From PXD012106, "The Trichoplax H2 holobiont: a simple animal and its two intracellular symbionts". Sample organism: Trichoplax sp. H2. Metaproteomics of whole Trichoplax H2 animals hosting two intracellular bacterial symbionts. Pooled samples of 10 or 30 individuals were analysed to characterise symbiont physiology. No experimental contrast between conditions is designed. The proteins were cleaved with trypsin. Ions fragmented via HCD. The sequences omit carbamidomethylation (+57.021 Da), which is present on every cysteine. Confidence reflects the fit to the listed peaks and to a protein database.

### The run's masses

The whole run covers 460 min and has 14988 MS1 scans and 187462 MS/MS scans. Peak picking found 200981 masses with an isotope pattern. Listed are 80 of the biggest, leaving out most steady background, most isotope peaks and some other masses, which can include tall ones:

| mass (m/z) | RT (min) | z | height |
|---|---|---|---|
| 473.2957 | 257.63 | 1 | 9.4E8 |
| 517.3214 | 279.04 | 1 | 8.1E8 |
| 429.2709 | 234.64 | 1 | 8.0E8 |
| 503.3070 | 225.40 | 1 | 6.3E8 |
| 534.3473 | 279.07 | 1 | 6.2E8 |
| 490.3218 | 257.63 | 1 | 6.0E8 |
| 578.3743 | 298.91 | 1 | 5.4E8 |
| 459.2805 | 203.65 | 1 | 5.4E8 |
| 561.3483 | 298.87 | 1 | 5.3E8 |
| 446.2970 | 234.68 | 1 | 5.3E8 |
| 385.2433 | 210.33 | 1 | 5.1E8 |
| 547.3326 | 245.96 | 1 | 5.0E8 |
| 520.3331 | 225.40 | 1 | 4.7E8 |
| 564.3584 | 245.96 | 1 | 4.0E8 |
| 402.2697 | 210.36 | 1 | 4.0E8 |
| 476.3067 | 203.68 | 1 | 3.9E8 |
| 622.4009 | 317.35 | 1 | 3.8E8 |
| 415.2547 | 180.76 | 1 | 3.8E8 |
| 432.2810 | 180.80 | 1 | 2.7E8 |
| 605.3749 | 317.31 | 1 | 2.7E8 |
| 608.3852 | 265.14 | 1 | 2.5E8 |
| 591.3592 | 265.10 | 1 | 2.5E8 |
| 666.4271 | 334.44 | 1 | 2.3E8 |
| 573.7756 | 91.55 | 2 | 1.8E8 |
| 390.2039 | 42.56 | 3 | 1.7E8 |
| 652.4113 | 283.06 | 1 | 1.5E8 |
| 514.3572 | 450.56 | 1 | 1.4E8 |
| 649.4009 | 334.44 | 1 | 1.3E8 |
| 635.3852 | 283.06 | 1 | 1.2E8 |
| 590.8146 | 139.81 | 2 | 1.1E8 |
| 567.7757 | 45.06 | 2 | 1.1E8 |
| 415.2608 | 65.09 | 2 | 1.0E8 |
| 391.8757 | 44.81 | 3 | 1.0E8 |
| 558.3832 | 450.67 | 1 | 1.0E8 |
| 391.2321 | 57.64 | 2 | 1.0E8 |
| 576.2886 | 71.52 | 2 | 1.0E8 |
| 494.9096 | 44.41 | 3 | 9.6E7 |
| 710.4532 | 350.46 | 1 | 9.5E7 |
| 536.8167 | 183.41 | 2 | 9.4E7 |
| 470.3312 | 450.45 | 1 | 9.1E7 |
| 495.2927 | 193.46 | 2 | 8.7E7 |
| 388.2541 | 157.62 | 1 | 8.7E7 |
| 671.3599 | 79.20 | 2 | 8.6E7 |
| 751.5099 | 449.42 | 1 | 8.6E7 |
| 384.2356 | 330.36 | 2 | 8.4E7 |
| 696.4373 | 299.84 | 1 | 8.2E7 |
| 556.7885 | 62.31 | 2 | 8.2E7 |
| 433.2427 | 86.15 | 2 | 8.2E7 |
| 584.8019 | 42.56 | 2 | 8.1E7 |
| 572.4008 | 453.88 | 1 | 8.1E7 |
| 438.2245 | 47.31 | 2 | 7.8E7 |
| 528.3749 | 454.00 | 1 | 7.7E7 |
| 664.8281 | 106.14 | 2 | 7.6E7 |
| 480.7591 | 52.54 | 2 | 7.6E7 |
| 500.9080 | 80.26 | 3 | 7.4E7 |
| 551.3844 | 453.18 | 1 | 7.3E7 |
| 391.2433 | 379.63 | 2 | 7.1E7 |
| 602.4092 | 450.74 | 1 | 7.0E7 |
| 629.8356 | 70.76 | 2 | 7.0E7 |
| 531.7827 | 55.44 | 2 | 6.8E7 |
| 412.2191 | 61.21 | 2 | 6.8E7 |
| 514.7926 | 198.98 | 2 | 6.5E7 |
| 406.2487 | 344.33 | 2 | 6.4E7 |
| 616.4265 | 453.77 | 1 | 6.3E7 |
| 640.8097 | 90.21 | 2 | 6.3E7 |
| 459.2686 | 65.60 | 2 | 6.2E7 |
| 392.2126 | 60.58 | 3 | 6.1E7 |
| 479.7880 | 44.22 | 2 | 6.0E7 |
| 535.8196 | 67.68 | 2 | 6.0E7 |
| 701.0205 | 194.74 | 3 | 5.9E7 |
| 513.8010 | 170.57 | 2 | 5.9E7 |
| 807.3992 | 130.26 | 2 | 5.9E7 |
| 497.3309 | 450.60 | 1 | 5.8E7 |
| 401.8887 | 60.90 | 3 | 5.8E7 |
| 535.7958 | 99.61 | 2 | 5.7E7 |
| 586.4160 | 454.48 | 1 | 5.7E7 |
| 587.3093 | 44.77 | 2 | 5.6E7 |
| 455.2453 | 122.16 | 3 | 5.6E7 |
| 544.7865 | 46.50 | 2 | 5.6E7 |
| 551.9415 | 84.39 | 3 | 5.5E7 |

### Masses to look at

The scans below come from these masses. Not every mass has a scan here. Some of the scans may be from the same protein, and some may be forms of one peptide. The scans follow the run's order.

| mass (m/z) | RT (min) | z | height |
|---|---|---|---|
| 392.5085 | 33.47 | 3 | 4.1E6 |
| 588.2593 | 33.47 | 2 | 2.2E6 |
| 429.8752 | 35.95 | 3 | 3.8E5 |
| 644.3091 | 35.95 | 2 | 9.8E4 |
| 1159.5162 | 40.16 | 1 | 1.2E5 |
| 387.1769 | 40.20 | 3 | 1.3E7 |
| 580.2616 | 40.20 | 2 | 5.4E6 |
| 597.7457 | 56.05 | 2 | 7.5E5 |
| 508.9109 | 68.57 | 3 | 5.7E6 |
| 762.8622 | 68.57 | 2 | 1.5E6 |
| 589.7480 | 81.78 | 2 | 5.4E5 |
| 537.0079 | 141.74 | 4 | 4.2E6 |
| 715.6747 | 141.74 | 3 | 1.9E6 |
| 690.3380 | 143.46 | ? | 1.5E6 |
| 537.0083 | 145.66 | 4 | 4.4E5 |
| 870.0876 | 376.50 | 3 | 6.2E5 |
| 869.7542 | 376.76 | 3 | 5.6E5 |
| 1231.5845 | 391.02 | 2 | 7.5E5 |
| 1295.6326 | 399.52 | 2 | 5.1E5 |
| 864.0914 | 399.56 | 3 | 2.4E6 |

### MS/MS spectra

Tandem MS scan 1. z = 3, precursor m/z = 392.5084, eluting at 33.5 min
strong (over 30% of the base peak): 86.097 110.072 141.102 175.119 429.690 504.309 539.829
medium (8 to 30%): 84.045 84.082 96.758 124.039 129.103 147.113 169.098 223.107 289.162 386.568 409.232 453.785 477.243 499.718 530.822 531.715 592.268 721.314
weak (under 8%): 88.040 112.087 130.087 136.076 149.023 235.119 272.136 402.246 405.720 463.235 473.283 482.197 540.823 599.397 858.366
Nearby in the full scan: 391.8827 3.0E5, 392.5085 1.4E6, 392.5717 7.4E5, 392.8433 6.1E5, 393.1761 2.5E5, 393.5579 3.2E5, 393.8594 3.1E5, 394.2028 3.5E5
Labelled peaks: y1 = 175.119 | y2 = 289.162 | y4 = 477.243 | y5 = 592.268 | y6 = 721.314 | y7 = 858.366 | y7++ = 429.690 | y9++ = 531.715 | y2-NH3 = 272.136 | y9-CH4SO++ = 499.718 | E-H2O immonium = 84.045 | L/I immonium = 86.097 | D immonium = 88.040 | H immonium = 110.072 | R-NH3 immonium = 112.087
Call: LGM[Oxidation]HEDSTNR
Chance of being right: 99%
Protein: Hsp90 (TRIADDRAFT_57068, B3S0J1, Trichoplax adhaerens)

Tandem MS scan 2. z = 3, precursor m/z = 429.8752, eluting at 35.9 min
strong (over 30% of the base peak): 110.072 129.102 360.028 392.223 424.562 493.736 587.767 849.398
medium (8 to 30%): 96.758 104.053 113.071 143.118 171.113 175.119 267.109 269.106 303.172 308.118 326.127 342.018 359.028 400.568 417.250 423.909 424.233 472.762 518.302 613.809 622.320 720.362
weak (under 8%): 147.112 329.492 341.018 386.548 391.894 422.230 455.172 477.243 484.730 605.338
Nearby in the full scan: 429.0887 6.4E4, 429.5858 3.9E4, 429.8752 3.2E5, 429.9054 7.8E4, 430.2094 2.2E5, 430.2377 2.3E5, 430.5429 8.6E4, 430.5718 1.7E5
Labelled peaks: y1 = 147.112 | y4 = 518.302 | y5 = 605.338 | y5++ = 303.172 | y6 = 720.362 | y7 = 849.398 | y8++ = 493.736 | y8+++ = 329.492 | y10++ = 587.767 | b2 = 171.113 | y1-H2O = 129.102 | y8-H2O++ = 484.730 | a2 = 143.118 | internal GMH = 326.127 | internal GMHE = 455.172 | M immonium = 104.053 | H immonium = 110.072
Call: LGMHEDSTNRK
Chance of being right: 99%
Protein: Hsp90 (TRIADDRAFT_57068, B3S0J1, Trichoplax adhaerens)

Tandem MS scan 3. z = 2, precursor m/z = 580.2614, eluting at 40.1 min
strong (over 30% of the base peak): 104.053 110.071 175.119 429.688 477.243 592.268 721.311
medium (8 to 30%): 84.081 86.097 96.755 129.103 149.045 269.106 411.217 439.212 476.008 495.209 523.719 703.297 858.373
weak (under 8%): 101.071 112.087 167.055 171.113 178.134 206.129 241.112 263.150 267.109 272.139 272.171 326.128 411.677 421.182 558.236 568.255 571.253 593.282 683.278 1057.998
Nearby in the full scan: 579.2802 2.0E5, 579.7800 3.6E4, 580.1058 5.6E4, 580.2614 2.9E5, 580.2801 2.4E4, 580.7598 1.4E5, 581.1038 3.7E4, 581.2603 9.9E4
Relative to scan 1, this peptide measures about 16.00 Da lighter. Recurring here: scan 1's y1, y4, y5, y6, y7 and y7++. Shifted by that mass, divided by the ion's charge: that scan's y9++ to 523.719.
Labelled peaks: y1 = 175.119 | y4 = 477.243 | y5 = 592.268 | y6 = 721.311 | y7 = 858.373 | y7++ = 429.688 | y8++ = 495.209 | y9++ = 523.719 | b2 = 171.113 | b4 = 439.212 | b5 = 568.255 | b6 = 683.278 | y6-H2O = 703.297 | a4 = 411.217 | p-H2O++ = 571.253 | internal MH-CO = 241.112 | internal HE = 267.109 | internal MH = 269.106 | internal GMH = 326.128 | L/I immonium = 86.097 | M immonium = 104.053 | H immonium = 110.071 | R-NH3 immonium = 112.087
Call: LGMHEDSTNR
Chance of being right: 99%
Protein: Hsp90 (TRIADDRAFT_57068, B3S0J1, Trichoplax adhaerens)

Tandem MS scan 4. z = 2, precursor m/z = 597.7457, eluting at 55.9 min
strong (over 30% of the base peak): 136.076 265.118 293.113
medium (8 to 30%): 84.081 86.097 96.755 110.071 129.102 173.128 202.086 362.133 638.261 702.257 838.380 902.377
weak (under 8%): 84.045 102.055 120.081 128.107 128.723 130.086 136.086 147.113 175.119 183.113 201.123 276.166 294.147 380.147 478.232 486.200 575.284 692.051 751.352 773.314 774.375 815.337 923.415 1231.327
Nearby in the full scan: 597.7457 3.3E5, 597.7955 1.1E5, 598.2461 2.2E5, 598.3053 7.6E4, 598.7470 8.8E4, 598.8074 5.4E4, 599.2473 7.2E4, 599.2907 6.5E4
Labelled peaks: y1 = 147.113 | y2 = 294.147 | y5 = 702.257 | y6 = 815.337 | y7 = 902.377 | b2 = 293.113 | b3 = 380.147 | y1-H2O = 129.102 | y1-NH3 = 130.086 | y4-CH4SO = 478.232 | y5-CH4SO = 638.261 | y6-CH4SO = 751.352 | y7-CH4SO = 838.380 | b3-H2O = 362.133 | a2 = 265.118 | internal SL-CO = 173.128 | internal SL-H2O = 183.113 | internal SL = 201.123 | E-H2O immonium = 84.045 | K-NH3 immonium = 84.081 | L/I immonium = 86.097 | E immonium = 102.055 | Y immonium = 136.076
Call: YESLCTM[Oxidation]M[Oxidation]K
Chance of being right: 99%
Protein: Hsp90 (TRIADDRAFT_57068, B3S0J1, Trichoplax adhaerens)

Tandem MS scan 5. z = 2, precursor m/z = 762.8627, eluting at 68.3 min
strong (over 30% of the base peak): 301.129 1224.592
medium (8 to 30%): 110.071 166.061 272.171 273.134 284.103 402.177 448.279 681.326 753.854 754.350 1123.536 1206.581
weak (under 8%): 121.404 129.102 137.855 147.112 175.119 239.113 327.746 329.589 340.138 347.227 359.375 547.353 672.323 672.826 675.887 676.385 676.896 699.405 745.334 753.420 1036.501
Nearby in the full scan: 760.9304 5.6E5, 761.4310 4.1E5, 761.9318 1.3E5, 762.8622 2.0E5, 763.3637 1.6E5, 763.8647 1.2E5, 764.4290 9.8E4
Labelled peaks: y1 = 147.112 | y3 = 347.227 | y4 = 448.279 | y5 = 547.353 | y10 = 1036.501 | y11 = 1123.536 | y12 = 1224.592 | y13++ = 681.326 | b2 = 301.129 | b3 = 402.177 | y1-H2O = 129.102 | y12-H2O = 1206.581 | y13-H2O++ = 672.323 | y13-NH3++ = 672.826 | a2 = 273.134 | p-H2O++ = 753.854 | p-NH3++ = 754.350 | internal HT = 239.113 | H immonium = 110.071
Call: YHTSSTADDVTSLK
Chance of being right: 99%
Protein: Hsp90 (TRIADDRAFT_57068, B3S0J1, Trichoplax adhaerens)

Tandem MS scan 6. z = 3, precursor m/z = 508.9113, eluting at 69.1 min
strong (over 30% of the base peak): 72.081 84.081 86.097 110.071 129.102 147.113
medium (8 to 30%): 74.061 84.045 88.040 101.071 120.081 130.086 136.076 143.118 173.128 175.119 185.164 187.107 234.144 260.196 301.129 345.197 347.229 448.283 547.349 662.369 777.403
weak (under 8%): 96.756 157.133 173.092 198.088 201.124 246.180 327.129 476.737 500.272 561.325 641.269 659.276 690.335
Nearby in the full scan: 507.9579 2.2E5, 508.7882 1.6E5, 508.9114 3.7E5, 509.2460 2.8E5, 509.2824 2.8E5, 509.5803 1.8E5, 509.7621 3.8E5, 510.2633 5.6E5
Same neutral mass as scan 5, in a different charge state. Recurring here: scan 5's b2, y1, y3, y4 and y5.
Labelled peaks: y1 = 147.113 | y1++ = 74.061 | y2 = 260.196 | y3 = 347.229 | y4 = 448.283 | y5 = 547.349 | y6 = 662.369 | y7 = 777.403 | b2 = 301.129 | y1-H2O = 129.102 | y1-NH3 = 130.086 | b6-H2O = 659.276 | internal TA = 173.092 | internal VT-CO = 173.128 | internal VT = 201.124 | V immonium = 72.081 | K-NH3 immonium = 84.081 | L/I immonium = 86.097 | D immonium = 88.040 | H immonium = 110.071 | Y immonium = 136.076
Call: YHTSSTADDVTSLK
Chance of being right: 99%
Protein: Hsp90 (TRIADDRAFT_57068, B3S0J1, Trichoplax adhaerens)

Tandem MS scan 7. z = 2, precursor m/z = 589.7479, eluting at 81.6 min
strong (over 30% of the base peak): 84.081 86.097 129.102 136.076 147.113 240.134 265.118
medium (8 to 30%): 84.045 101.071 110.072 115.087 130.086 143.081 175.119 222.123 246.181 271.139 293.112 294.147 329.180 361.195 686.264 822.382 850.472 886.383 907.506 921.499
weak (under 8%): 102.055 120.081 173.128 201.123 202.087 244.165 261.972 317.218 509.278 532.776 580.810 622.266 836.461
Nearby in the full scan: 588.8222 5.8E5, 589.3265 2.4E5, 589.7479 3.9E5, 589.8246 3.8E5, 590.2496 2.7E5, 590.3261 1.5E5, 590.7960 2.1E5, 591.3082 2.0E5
Compared with scan 4, the neutral mass is about 16.00 Da lighter. Shared peaks include scan 4's b2, y1 and y2. Shifted by that mass: scan 4's y5 to 686.264, y7 to 886.383.
Labelled peaks: y1 = 147.113 | y2 = 294.147 | y5 = 686.264 | y7 = 886.383 | b2 = 293.112 | y1-H2O = 129.102 | y1-NH3 = 130.086 | y5-CH4SO = 622.266 | y7-CH4SO = 822.382 | a2 = 265.118 | internal SL-CO = 173.128 | internal SL = 201.123 | E-H2O immonium = 84.045 | K-NH3 immonium = 84.081 | L/I immonium = 86.097 | E immonium = 102.055 | Y immonium = 136.076
Call: YESLCTMM[Oxidation]K
Chance of being right: 95%
Other candidates: YESLCTM[Oxidation]MK (5%)
Protein: Hsp90 (TRIADDRAFT_57068, B3S0J1, Trichoplax adhaerens)

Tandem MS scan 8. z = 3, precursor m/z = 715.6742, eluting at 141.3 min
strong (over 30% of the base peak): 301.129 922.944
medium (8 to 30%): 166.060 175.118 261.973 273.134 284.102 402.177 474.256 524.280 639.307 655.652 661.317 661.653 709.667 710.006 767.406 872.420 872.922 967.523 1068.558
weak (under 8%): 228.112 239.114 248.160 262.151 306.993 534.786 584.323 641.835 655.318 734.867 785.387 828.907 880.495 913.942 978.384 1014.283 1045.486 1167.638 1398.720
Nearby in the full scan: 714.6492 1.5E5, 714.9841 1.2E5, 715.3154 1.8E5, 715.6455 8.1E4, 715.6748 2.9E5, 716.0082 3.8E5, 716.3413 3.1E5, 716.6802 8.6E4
Relative to scan 6, this peptide measures about 620.29 Da heavier. Shared peaks include that scan's b2. Moved by the same mass: that scan's y1 to 767.406 (y6 here), y2 to 880.495 (y7 here), y3 to 967.523 (y8 here), y4 to 1068.558 (y9 here), y5 to 1167.638 (y10 here).
Labelled peaks: y1 = 175.118 | y2 = 262.151 | y4 = 524.280 | y5 = 639.307 | y6 = 767.406 | y7 = 880.495 | y8 = 967.523 | y9 = 1068.558 | y9++ = 534.786 | y10 = 1167.638 | y10++ = 584.323 | y11++ = 641.835 | y13++ = 734.867 | y14++ = 785.387 | y15++ = 828.907 | y16++ = 872.420 | y17++ = 922.944 | y18+++ = 661.317 | b2 = 301.129 | b3 = 402.177 | b9 = 978.384 | y17-H2O++ = 913.942 | a2 = 273.134 | p-H2O+++ = 709.667 | p-NH3+++ = 710.006 | internal HT = 239.114 | y18+++ M+1 = 661.653 | y16++ M+1 = 872.922
Call: YHTSSTADDVTSLKDYVSR
Chance of being right: 99%
Protein: Hsp90 (TRIADDRAFT_57068, B3S0J1, Trichoplax adhaerens)

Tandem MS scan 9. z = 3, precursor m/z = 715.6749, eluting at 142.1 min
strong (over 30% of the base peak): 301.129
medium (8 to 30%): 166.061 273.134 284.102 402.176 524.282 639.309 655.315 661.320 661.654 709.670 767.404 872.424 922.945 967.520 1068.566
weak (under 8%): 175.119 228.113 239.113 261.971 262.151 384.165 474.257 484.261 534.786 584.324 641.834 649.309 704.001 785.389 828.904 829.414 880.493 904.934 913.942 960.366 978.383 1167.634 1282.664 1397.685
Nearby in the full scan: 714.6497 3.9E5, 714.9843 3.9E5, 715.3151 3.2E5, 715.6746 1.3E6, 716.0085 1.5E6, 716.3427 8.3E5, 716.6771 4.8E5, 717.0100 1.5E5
The same precursor as scan 8. Shared peaks include scan 8's y10, y10++, y11++, y14++, y15++, y16++, y17++ and y18+++.
Labelled peaks: y1 = 175.119 | y2 = 262.151 | y4 = 524.282 | y5 = 639.309 | y6 = 767.404 | y7 = 880.493 | y8 = 967.520 | y8++ = 484.261 | y9 = 1068.566 | y9++ = 534.786 | y10 = 1167.634 | y10++ = 584.324 | y11 = 1282.664 | y11++ = 641.834 | y12 = 1397.685 | y14++ = 785.389 | y15++ = 828.904 | y16++ = 872.424 | y17++ = 922.945 | y18+++ = 661.320 | b2 = 301.129 | b3 = 402.176 | b9 = 978.383 | y17-H2O++ = 913.942 | b3-H2O = 384.165 | b9-H2O = 960.366 | a2 = 273.134 | p-H2O+++ = 709.670 | internal HT = 239.113 | y18+++ M+1 = 661.654
Call: YHTSSTADDVTSLKDYVSR
Chance of being right: 99%
Protein: Hsp90 (TRIADDRAFT_57068, B3S0J1, Trichoplax adhaerens)

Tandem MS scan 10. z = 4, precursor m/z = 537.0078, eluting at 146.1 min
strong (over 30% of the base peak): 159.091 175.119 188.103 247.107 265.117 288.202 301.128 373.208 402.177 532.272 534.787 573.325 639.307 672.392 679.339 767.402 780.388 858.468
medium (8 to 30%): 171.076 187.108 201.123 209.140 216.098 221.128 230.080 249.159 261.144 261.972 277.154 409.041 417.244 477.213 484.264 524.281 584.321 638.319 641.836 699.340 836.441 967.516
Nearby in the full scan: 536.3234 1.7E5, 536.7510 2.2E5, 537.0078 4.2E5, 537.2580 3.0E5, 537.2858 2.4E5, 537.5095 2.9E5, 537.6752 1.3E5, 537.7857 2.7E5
Same neutral mass as scan 9, at another charge, but 4 min later. Recurring here: scan 9's y4, y5, y6, y8, y8++, y9++, y10++ and y11++.
Labelled peaks: y1 = 175.119 | y4 = 524.281 | y5 = 639.307 | y6 = 767.402 | y8 = 967.516 | y8++ = 484.264 | y9++ = 534.787 | y10++ = 584.321 | y11++ = 641.836 | y12++ = 699.340 | b2 = 301.128 | b3 = 402.177
Call: YHTSSTADDVTSLKDYVSR
Chance of being right: 99%
Protein: Hsp90 (TRIADDRAFT_57068, B3S0J1, Trichoplax adhaerens)
Likely interfering peptide: NTWVSIPEK, charge 2, m/z 537.29; its peaks: b2 = 216.098 | y3 = 373.208 | y5 = 573.325 | y6 = 672.392 | y7 = 858.468

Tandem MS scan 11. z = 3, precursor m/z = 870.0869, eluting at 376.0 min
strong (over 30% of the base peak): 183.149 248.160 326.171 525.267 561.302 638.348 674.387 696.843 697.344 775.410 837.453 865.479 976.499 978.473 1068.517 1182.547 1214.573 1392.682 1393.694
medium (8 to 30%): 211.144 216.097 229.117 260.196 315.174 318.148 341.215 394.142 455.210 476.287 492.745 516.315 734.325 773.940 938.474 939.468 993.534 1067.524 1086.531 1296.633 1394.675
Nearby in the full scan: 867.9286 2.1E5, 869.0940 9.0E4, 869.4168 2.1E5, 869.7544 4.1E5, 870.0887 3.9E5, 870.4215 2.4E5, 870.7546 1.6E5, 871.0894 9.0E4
Labelled peaks: y2 = 260.196 | y4 = 516.315 | y6 = 775.410 | y7 = 938.474 | y8 = 1067.524 | y9 = 1182.547 | y11 = 1392.682 | y11++ = 696.843 | b5 = 561.302 | b6 = 674.387 | b7 = 837.453 | b8++ = 492.745 | b10 = 1214.573 | internal PI-CO = 183.149 | internal PI = 211.144 | internal EV = 229.117 | internal PID = 326.171 | internal EPID = 455.210 | y11++ M+1 = 697.344 | y11 M+1 = 1393.694
Call: KGFEVIYM[Oxidation]TEPIDEYCVQQLK as its M+2 isotope
Chance of being right: 99%
Protein: Hsp90 (TRIADDRAFT_57068, B3S0J1, Trichoplax adhaerens)

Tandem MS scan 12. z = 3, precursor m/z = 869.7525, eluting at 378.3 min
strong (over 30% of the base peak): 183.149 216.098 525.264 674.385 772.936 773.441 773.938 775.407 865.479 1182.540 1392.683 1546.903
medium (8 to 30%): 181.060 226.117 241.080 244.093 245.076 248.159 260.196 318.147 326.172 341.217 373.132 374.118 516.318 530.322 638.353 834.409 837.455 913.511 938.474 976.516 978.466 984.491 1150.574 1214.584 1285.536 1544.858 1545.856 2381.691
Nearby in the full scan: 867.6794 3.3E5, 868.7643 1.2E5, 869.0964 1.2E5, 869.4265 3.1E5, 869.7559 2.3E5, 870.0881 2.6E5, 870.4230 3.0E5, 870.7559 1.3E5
Labelled peaks: y2 = 260.196 | y4 = 516.318 | y6 = 775.407 | y7 = 938.474 | y9 = 1182.540 | y11 = 1392.683 | b6 = 674.385 | b7 = 837.455 | b8 = 984.491 | b10 = 1214.584 | y8-H2O++ = 525.264 | b10-CH4SO = 1150.574 | internal PID = 326.172
Call: KGFEVIYM[Oxidation]TEPIDEYCVQQLK as its M+1 isotope
Chance of being right: 90%
Protein: Hsp90 (TRIADDRAFT_57068, B3S0J1, Trichoplax adhaerens)

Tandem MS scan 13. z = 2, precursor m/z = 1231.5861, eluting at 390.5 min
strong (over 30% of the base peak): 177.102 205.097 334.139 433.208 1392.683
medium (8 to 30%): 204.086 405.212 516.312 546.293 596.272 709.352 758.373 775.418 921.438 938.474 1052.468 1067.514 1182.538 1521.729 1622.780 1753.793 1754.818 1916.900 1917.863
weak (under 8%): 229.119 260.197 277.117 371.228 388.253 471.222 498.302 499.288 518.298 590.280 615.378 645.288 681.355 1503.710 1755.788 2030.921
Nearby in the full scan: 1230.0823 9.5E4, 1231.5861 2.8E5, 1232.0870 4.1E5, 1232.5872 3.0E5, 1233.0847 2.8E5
Labelled peaks: y2 = 260.197 | y3 = 388.253 | y4 = 516.312 | y5 = 615.378 | y6 = 775.418 | y7 = 938.474 | y8 = 1067.514 | y9 = 1182.538 | y11 = 1392.683 | y12 = 1521.729 | y13 = 1622.780 | y14 = 1753.793 | y15 = 1916.900 | b2 = 205.097 | b3 = 334.139 | b4 = 433.208 | b5 = 546.293 | b6 = 709.352 | y3-NH3 = 371.228 | y4-H2O = 498.302 | y4-NH3 = 499.288 | y6-NH3 = 758.373 | y7-NH3 = 921.438 | y12-H2O = 1503.710 | b9-H2O = 1052.468 | a2 = 177.102 | a4 = 405.212 | a5 = 518.298 | a6 = 681.355 | internal EV = 229.119 | internal FE = 277.117
Call: GFEVIYMTEPIDEYCVQQLK
Chance of being right: 99%
Protein: Hsp90 (TRIADDRAFT_57068, B3S0J1, Trichoplax adhaerens)

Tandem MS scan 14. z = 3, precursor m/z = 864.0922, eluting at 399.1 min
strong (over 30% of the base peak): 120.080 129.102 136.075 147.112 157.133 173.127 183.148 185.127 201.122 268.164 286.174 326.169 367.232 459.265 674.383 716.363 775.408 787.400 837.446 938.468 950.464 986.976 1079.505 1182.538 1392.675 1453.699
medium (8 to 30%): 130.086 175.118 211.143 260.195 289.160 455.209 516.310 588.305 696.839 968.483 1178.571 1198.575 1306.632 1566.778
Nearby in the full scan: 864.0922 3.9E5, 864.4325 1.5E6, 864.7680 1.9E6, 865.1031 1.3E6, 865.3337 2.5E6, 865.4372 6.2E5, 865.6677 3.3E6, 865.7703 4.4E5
Compared with scan 13, the neutral mass is about 128.10 Da heavier. Recurring here: that scan's y2, y4, y6, y7, y9 and y11. Shifted by that mass: that scan's b5 to 674.383 (b6 here), b6 to 837.446 (b7 here).
Labelled peaks: y1 = 147.112 | y2 = 260.195 | y4 = 516.310 | y6 = 775.408 | y7 = 938.468 | y9 = 1182.538 | y11 = 1392.675 | y11++ = 696.839 | b6 = 674.383 | b7 = 837.446 | b8 = 968.483 | b10 = 1198.575 | y1-H2O = 129.102 | y1-NH3 = 130.086 | internal PID = 326.169 | internal EPID = 455.209 | F immonium = 120.080 | Y immonium = 136.075
Call: KGFEVIYMTEPIDEYCVQQLK
Chance of being right: 99%
Protein: Hsp90 (TRIADDRAFT_57068, B3S0J1, Trichoplax adhaerens)
Likely interfering peptide: AITVFSPDGHLFQVEYAQEAVNR, charge 3, m/z 864.43; its peaks: y1 = 175.118 | b2 = 185.127 | b3 = 286.174 | y2 = 289.160 | y4 = 459.265 | y5 = 588.305 | y6 = 716.363 | y7 = 787.400 | y8 = 950.464 | y9 = 1079.505 | y10 = 1178.571 | y11 = 1306.632 | y12 = 1453.699 | y13 = 1566.778

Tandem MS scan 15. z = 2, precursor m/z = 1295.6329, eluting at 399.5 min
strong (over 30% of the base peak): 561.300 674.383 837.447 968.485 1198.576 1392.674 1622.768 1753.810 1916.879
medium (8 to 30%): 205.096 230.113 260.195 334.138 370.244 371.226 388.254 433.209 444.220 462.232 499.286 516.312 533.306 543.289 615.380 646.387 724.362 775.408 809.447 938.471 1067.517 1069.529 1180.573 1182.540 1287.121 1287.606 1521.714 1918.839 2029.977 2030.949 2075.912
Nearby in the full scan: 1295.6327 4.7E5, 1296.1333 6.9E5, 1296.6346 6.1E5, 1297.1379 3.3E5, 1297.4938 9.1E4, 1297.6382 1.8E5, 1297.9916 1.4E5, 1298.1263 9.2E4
The same neutral mass as scan 14, in a different charge state and at about the same time. Shared peaks include scan 14's b8, b10, y2, y4, y6, y7, y9 and y11.
Labelled peaks: y2 = 260.195 | y3 = 388.254 | y4 = 516.312 | y5 = 615.380 | y6 = 775.408 | y7 = 938.471 | y8 = 1067.517 | y9 = 1182.540 | y11 = 1392.674 | y12 = 1521.714 | y13 = 1622.768 | y14 = 1753.810 | y15 = 1916.879 | b4 = 462.232 | b5 = 561.300 | b6 = 674.383 | b7 = 837.447 | b8 = 968.485 | b9 = 1069.529 | b10 = 1198.576 | y3-H2O = 370.244 | y3-NH3 = 371.226 | y4-NH3 = 499.286 | b4-H2O = 444.220 | b5-H2O = 543.289 | b10-H2O = 1180.573 | a5 = 533.306 | a6 = 646.387 | a7 = 809.447 | p-NH3++ = 1287.121 | internal GF = 205.096 | internal GFE = 334.138 | internal GFEV = 433.209
Call: KGFEVIYMTEPIDEYCVQQLK
Chance of being right: 99%
Protein: Hsp90 (TRIADDRAFT_57068, B3S0J1, Trichoplax adhaerens)

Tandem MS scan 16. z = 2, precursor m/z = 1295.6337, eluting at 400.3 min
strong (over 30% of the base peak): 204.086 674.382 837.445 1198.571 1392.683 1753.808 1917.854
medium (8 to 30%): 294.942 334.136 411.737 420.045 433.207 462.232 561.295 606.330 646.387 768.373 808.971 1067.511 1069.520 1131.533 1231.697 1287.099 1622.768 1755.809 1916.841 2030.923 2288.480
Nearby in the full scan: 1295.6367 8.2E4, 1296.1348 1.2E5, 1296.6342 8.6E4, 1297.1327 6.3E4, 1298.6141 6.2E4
The same precursor as scan 15. The peaks in common include scan 15's b7, b9, b10, y8, y11, y13, y14 and y15.
Labelled peaks: y8 = 1067.511 | y11 = 1392.683 | y13 = 1622.768 | y14 = 1753.808 | y15 = 1916.841 | b4 = 462.232 | b5 = 561.295 | b6 = 674.382 | b7 = 837.445 | b9 = 1069.520 | b10 = 1198.571 | a6 = 646.387 | p-NH3++ = 1287.099 | internal GFE = 334.136 | internal GFEV = 433.207 | y15 M+1 = 1917.854
Call: KGFEVIYMTEPIDEYCVQQLK
Chance of being right: 90%
Protein: Hsp90 (TRIADDRAFT_57068, B3S0J1, Trichoplax adhaerens)

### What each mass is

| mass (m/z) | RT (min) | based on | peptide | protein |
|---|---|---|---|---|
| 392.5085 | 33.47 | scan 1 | LGM[Oxidation]HEDSTNR | Hsp90 (B3S0J1) |
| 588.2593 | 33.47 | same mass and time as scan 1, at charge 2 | LGM[Oxidation]HEDSTNR | Hsp90 (B3S0J1) |
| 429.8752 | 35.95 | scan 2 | LGMHEDSTNRK | Hsp90 (B3S0J1) |
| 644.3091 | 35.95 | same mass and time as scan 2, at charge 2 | LGMHEDSTNRK | Hsp90 (B3S0J1) |
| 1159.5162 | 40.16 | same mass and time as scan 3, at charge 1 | LGMHEDSTNR | Hsp90 (B3S0J1) |
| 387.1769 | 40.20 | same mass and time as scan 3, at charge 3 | LGMHEDSTNR | Hsp90 (B3S0J1) |
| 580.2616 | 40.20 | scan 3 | LGMHEDSTNR | Hsp90 (B3S0J1) |
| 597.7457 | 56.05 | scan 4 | YESLCTM[Oxidation]M[Oxidation]K | Hsp90 (B3S0J1) |
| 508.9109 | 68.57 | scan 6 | YHTSSTADDVTSLK | Hsp90 (B3S0J1) |
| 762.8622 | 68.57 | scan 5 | YHTSSTADDVTSLK | Hsp90 (B3S0J1) |
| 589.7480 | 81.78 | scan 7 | YESLCTMM[Oxidation]K (site uncertain) | Hsp90 (B3S0J1) |
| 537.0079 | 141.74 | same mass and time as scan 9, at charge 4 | YHTSSTADDVTSLKDYVSR | Hsp90 (B3S0J1) |
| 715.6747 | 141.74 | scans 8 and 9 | YHTSSTADDVTSLKDYVSR | Hsp90 (B3S0J1) |
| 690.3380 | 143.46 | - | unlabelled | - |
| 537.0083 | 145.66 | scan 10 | YHTSSTADDVTSLKDYVSR | Hsp90 (B3S0J1) |
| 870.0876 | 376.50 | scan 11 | KGFEVIYM[Oxidation]TEPIDEYCVQQLK as its M+2 isotope | Hsp90 (B3S0J1) |
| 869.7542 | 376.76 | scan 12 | KGFEVIYM[Oxidation]TEPIDEYCVQQLK as its M+1 isotope | Hsp90 (B3S0J1) |
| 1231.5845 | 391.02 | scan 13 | GFEVIYMTEPIDEYCVQQLK | Hsp90 (B3S0J1) |
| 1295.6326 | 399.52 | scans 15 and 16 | KGFEVIYMTEPIDEYCVQQLK | Hsp90 (B3S0J1) |
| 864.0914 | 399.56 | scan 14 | KGFEVIYMTEPIDEYCVQQLK | Hsp90 (B3S0J1) |

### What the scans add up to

- Scans 1, 2, 3, 4, 5, 6, 7, 8, 9, 10, 11, 12, 13, 14, 15 and 16: 7 peptides of Hsp90 (TRIADDRAFT_57068, B3S0J1, Trichoplax adhaerens). These scans cover residues 439-449, 457-475, 506-526 and 560-568 of its 722 residues.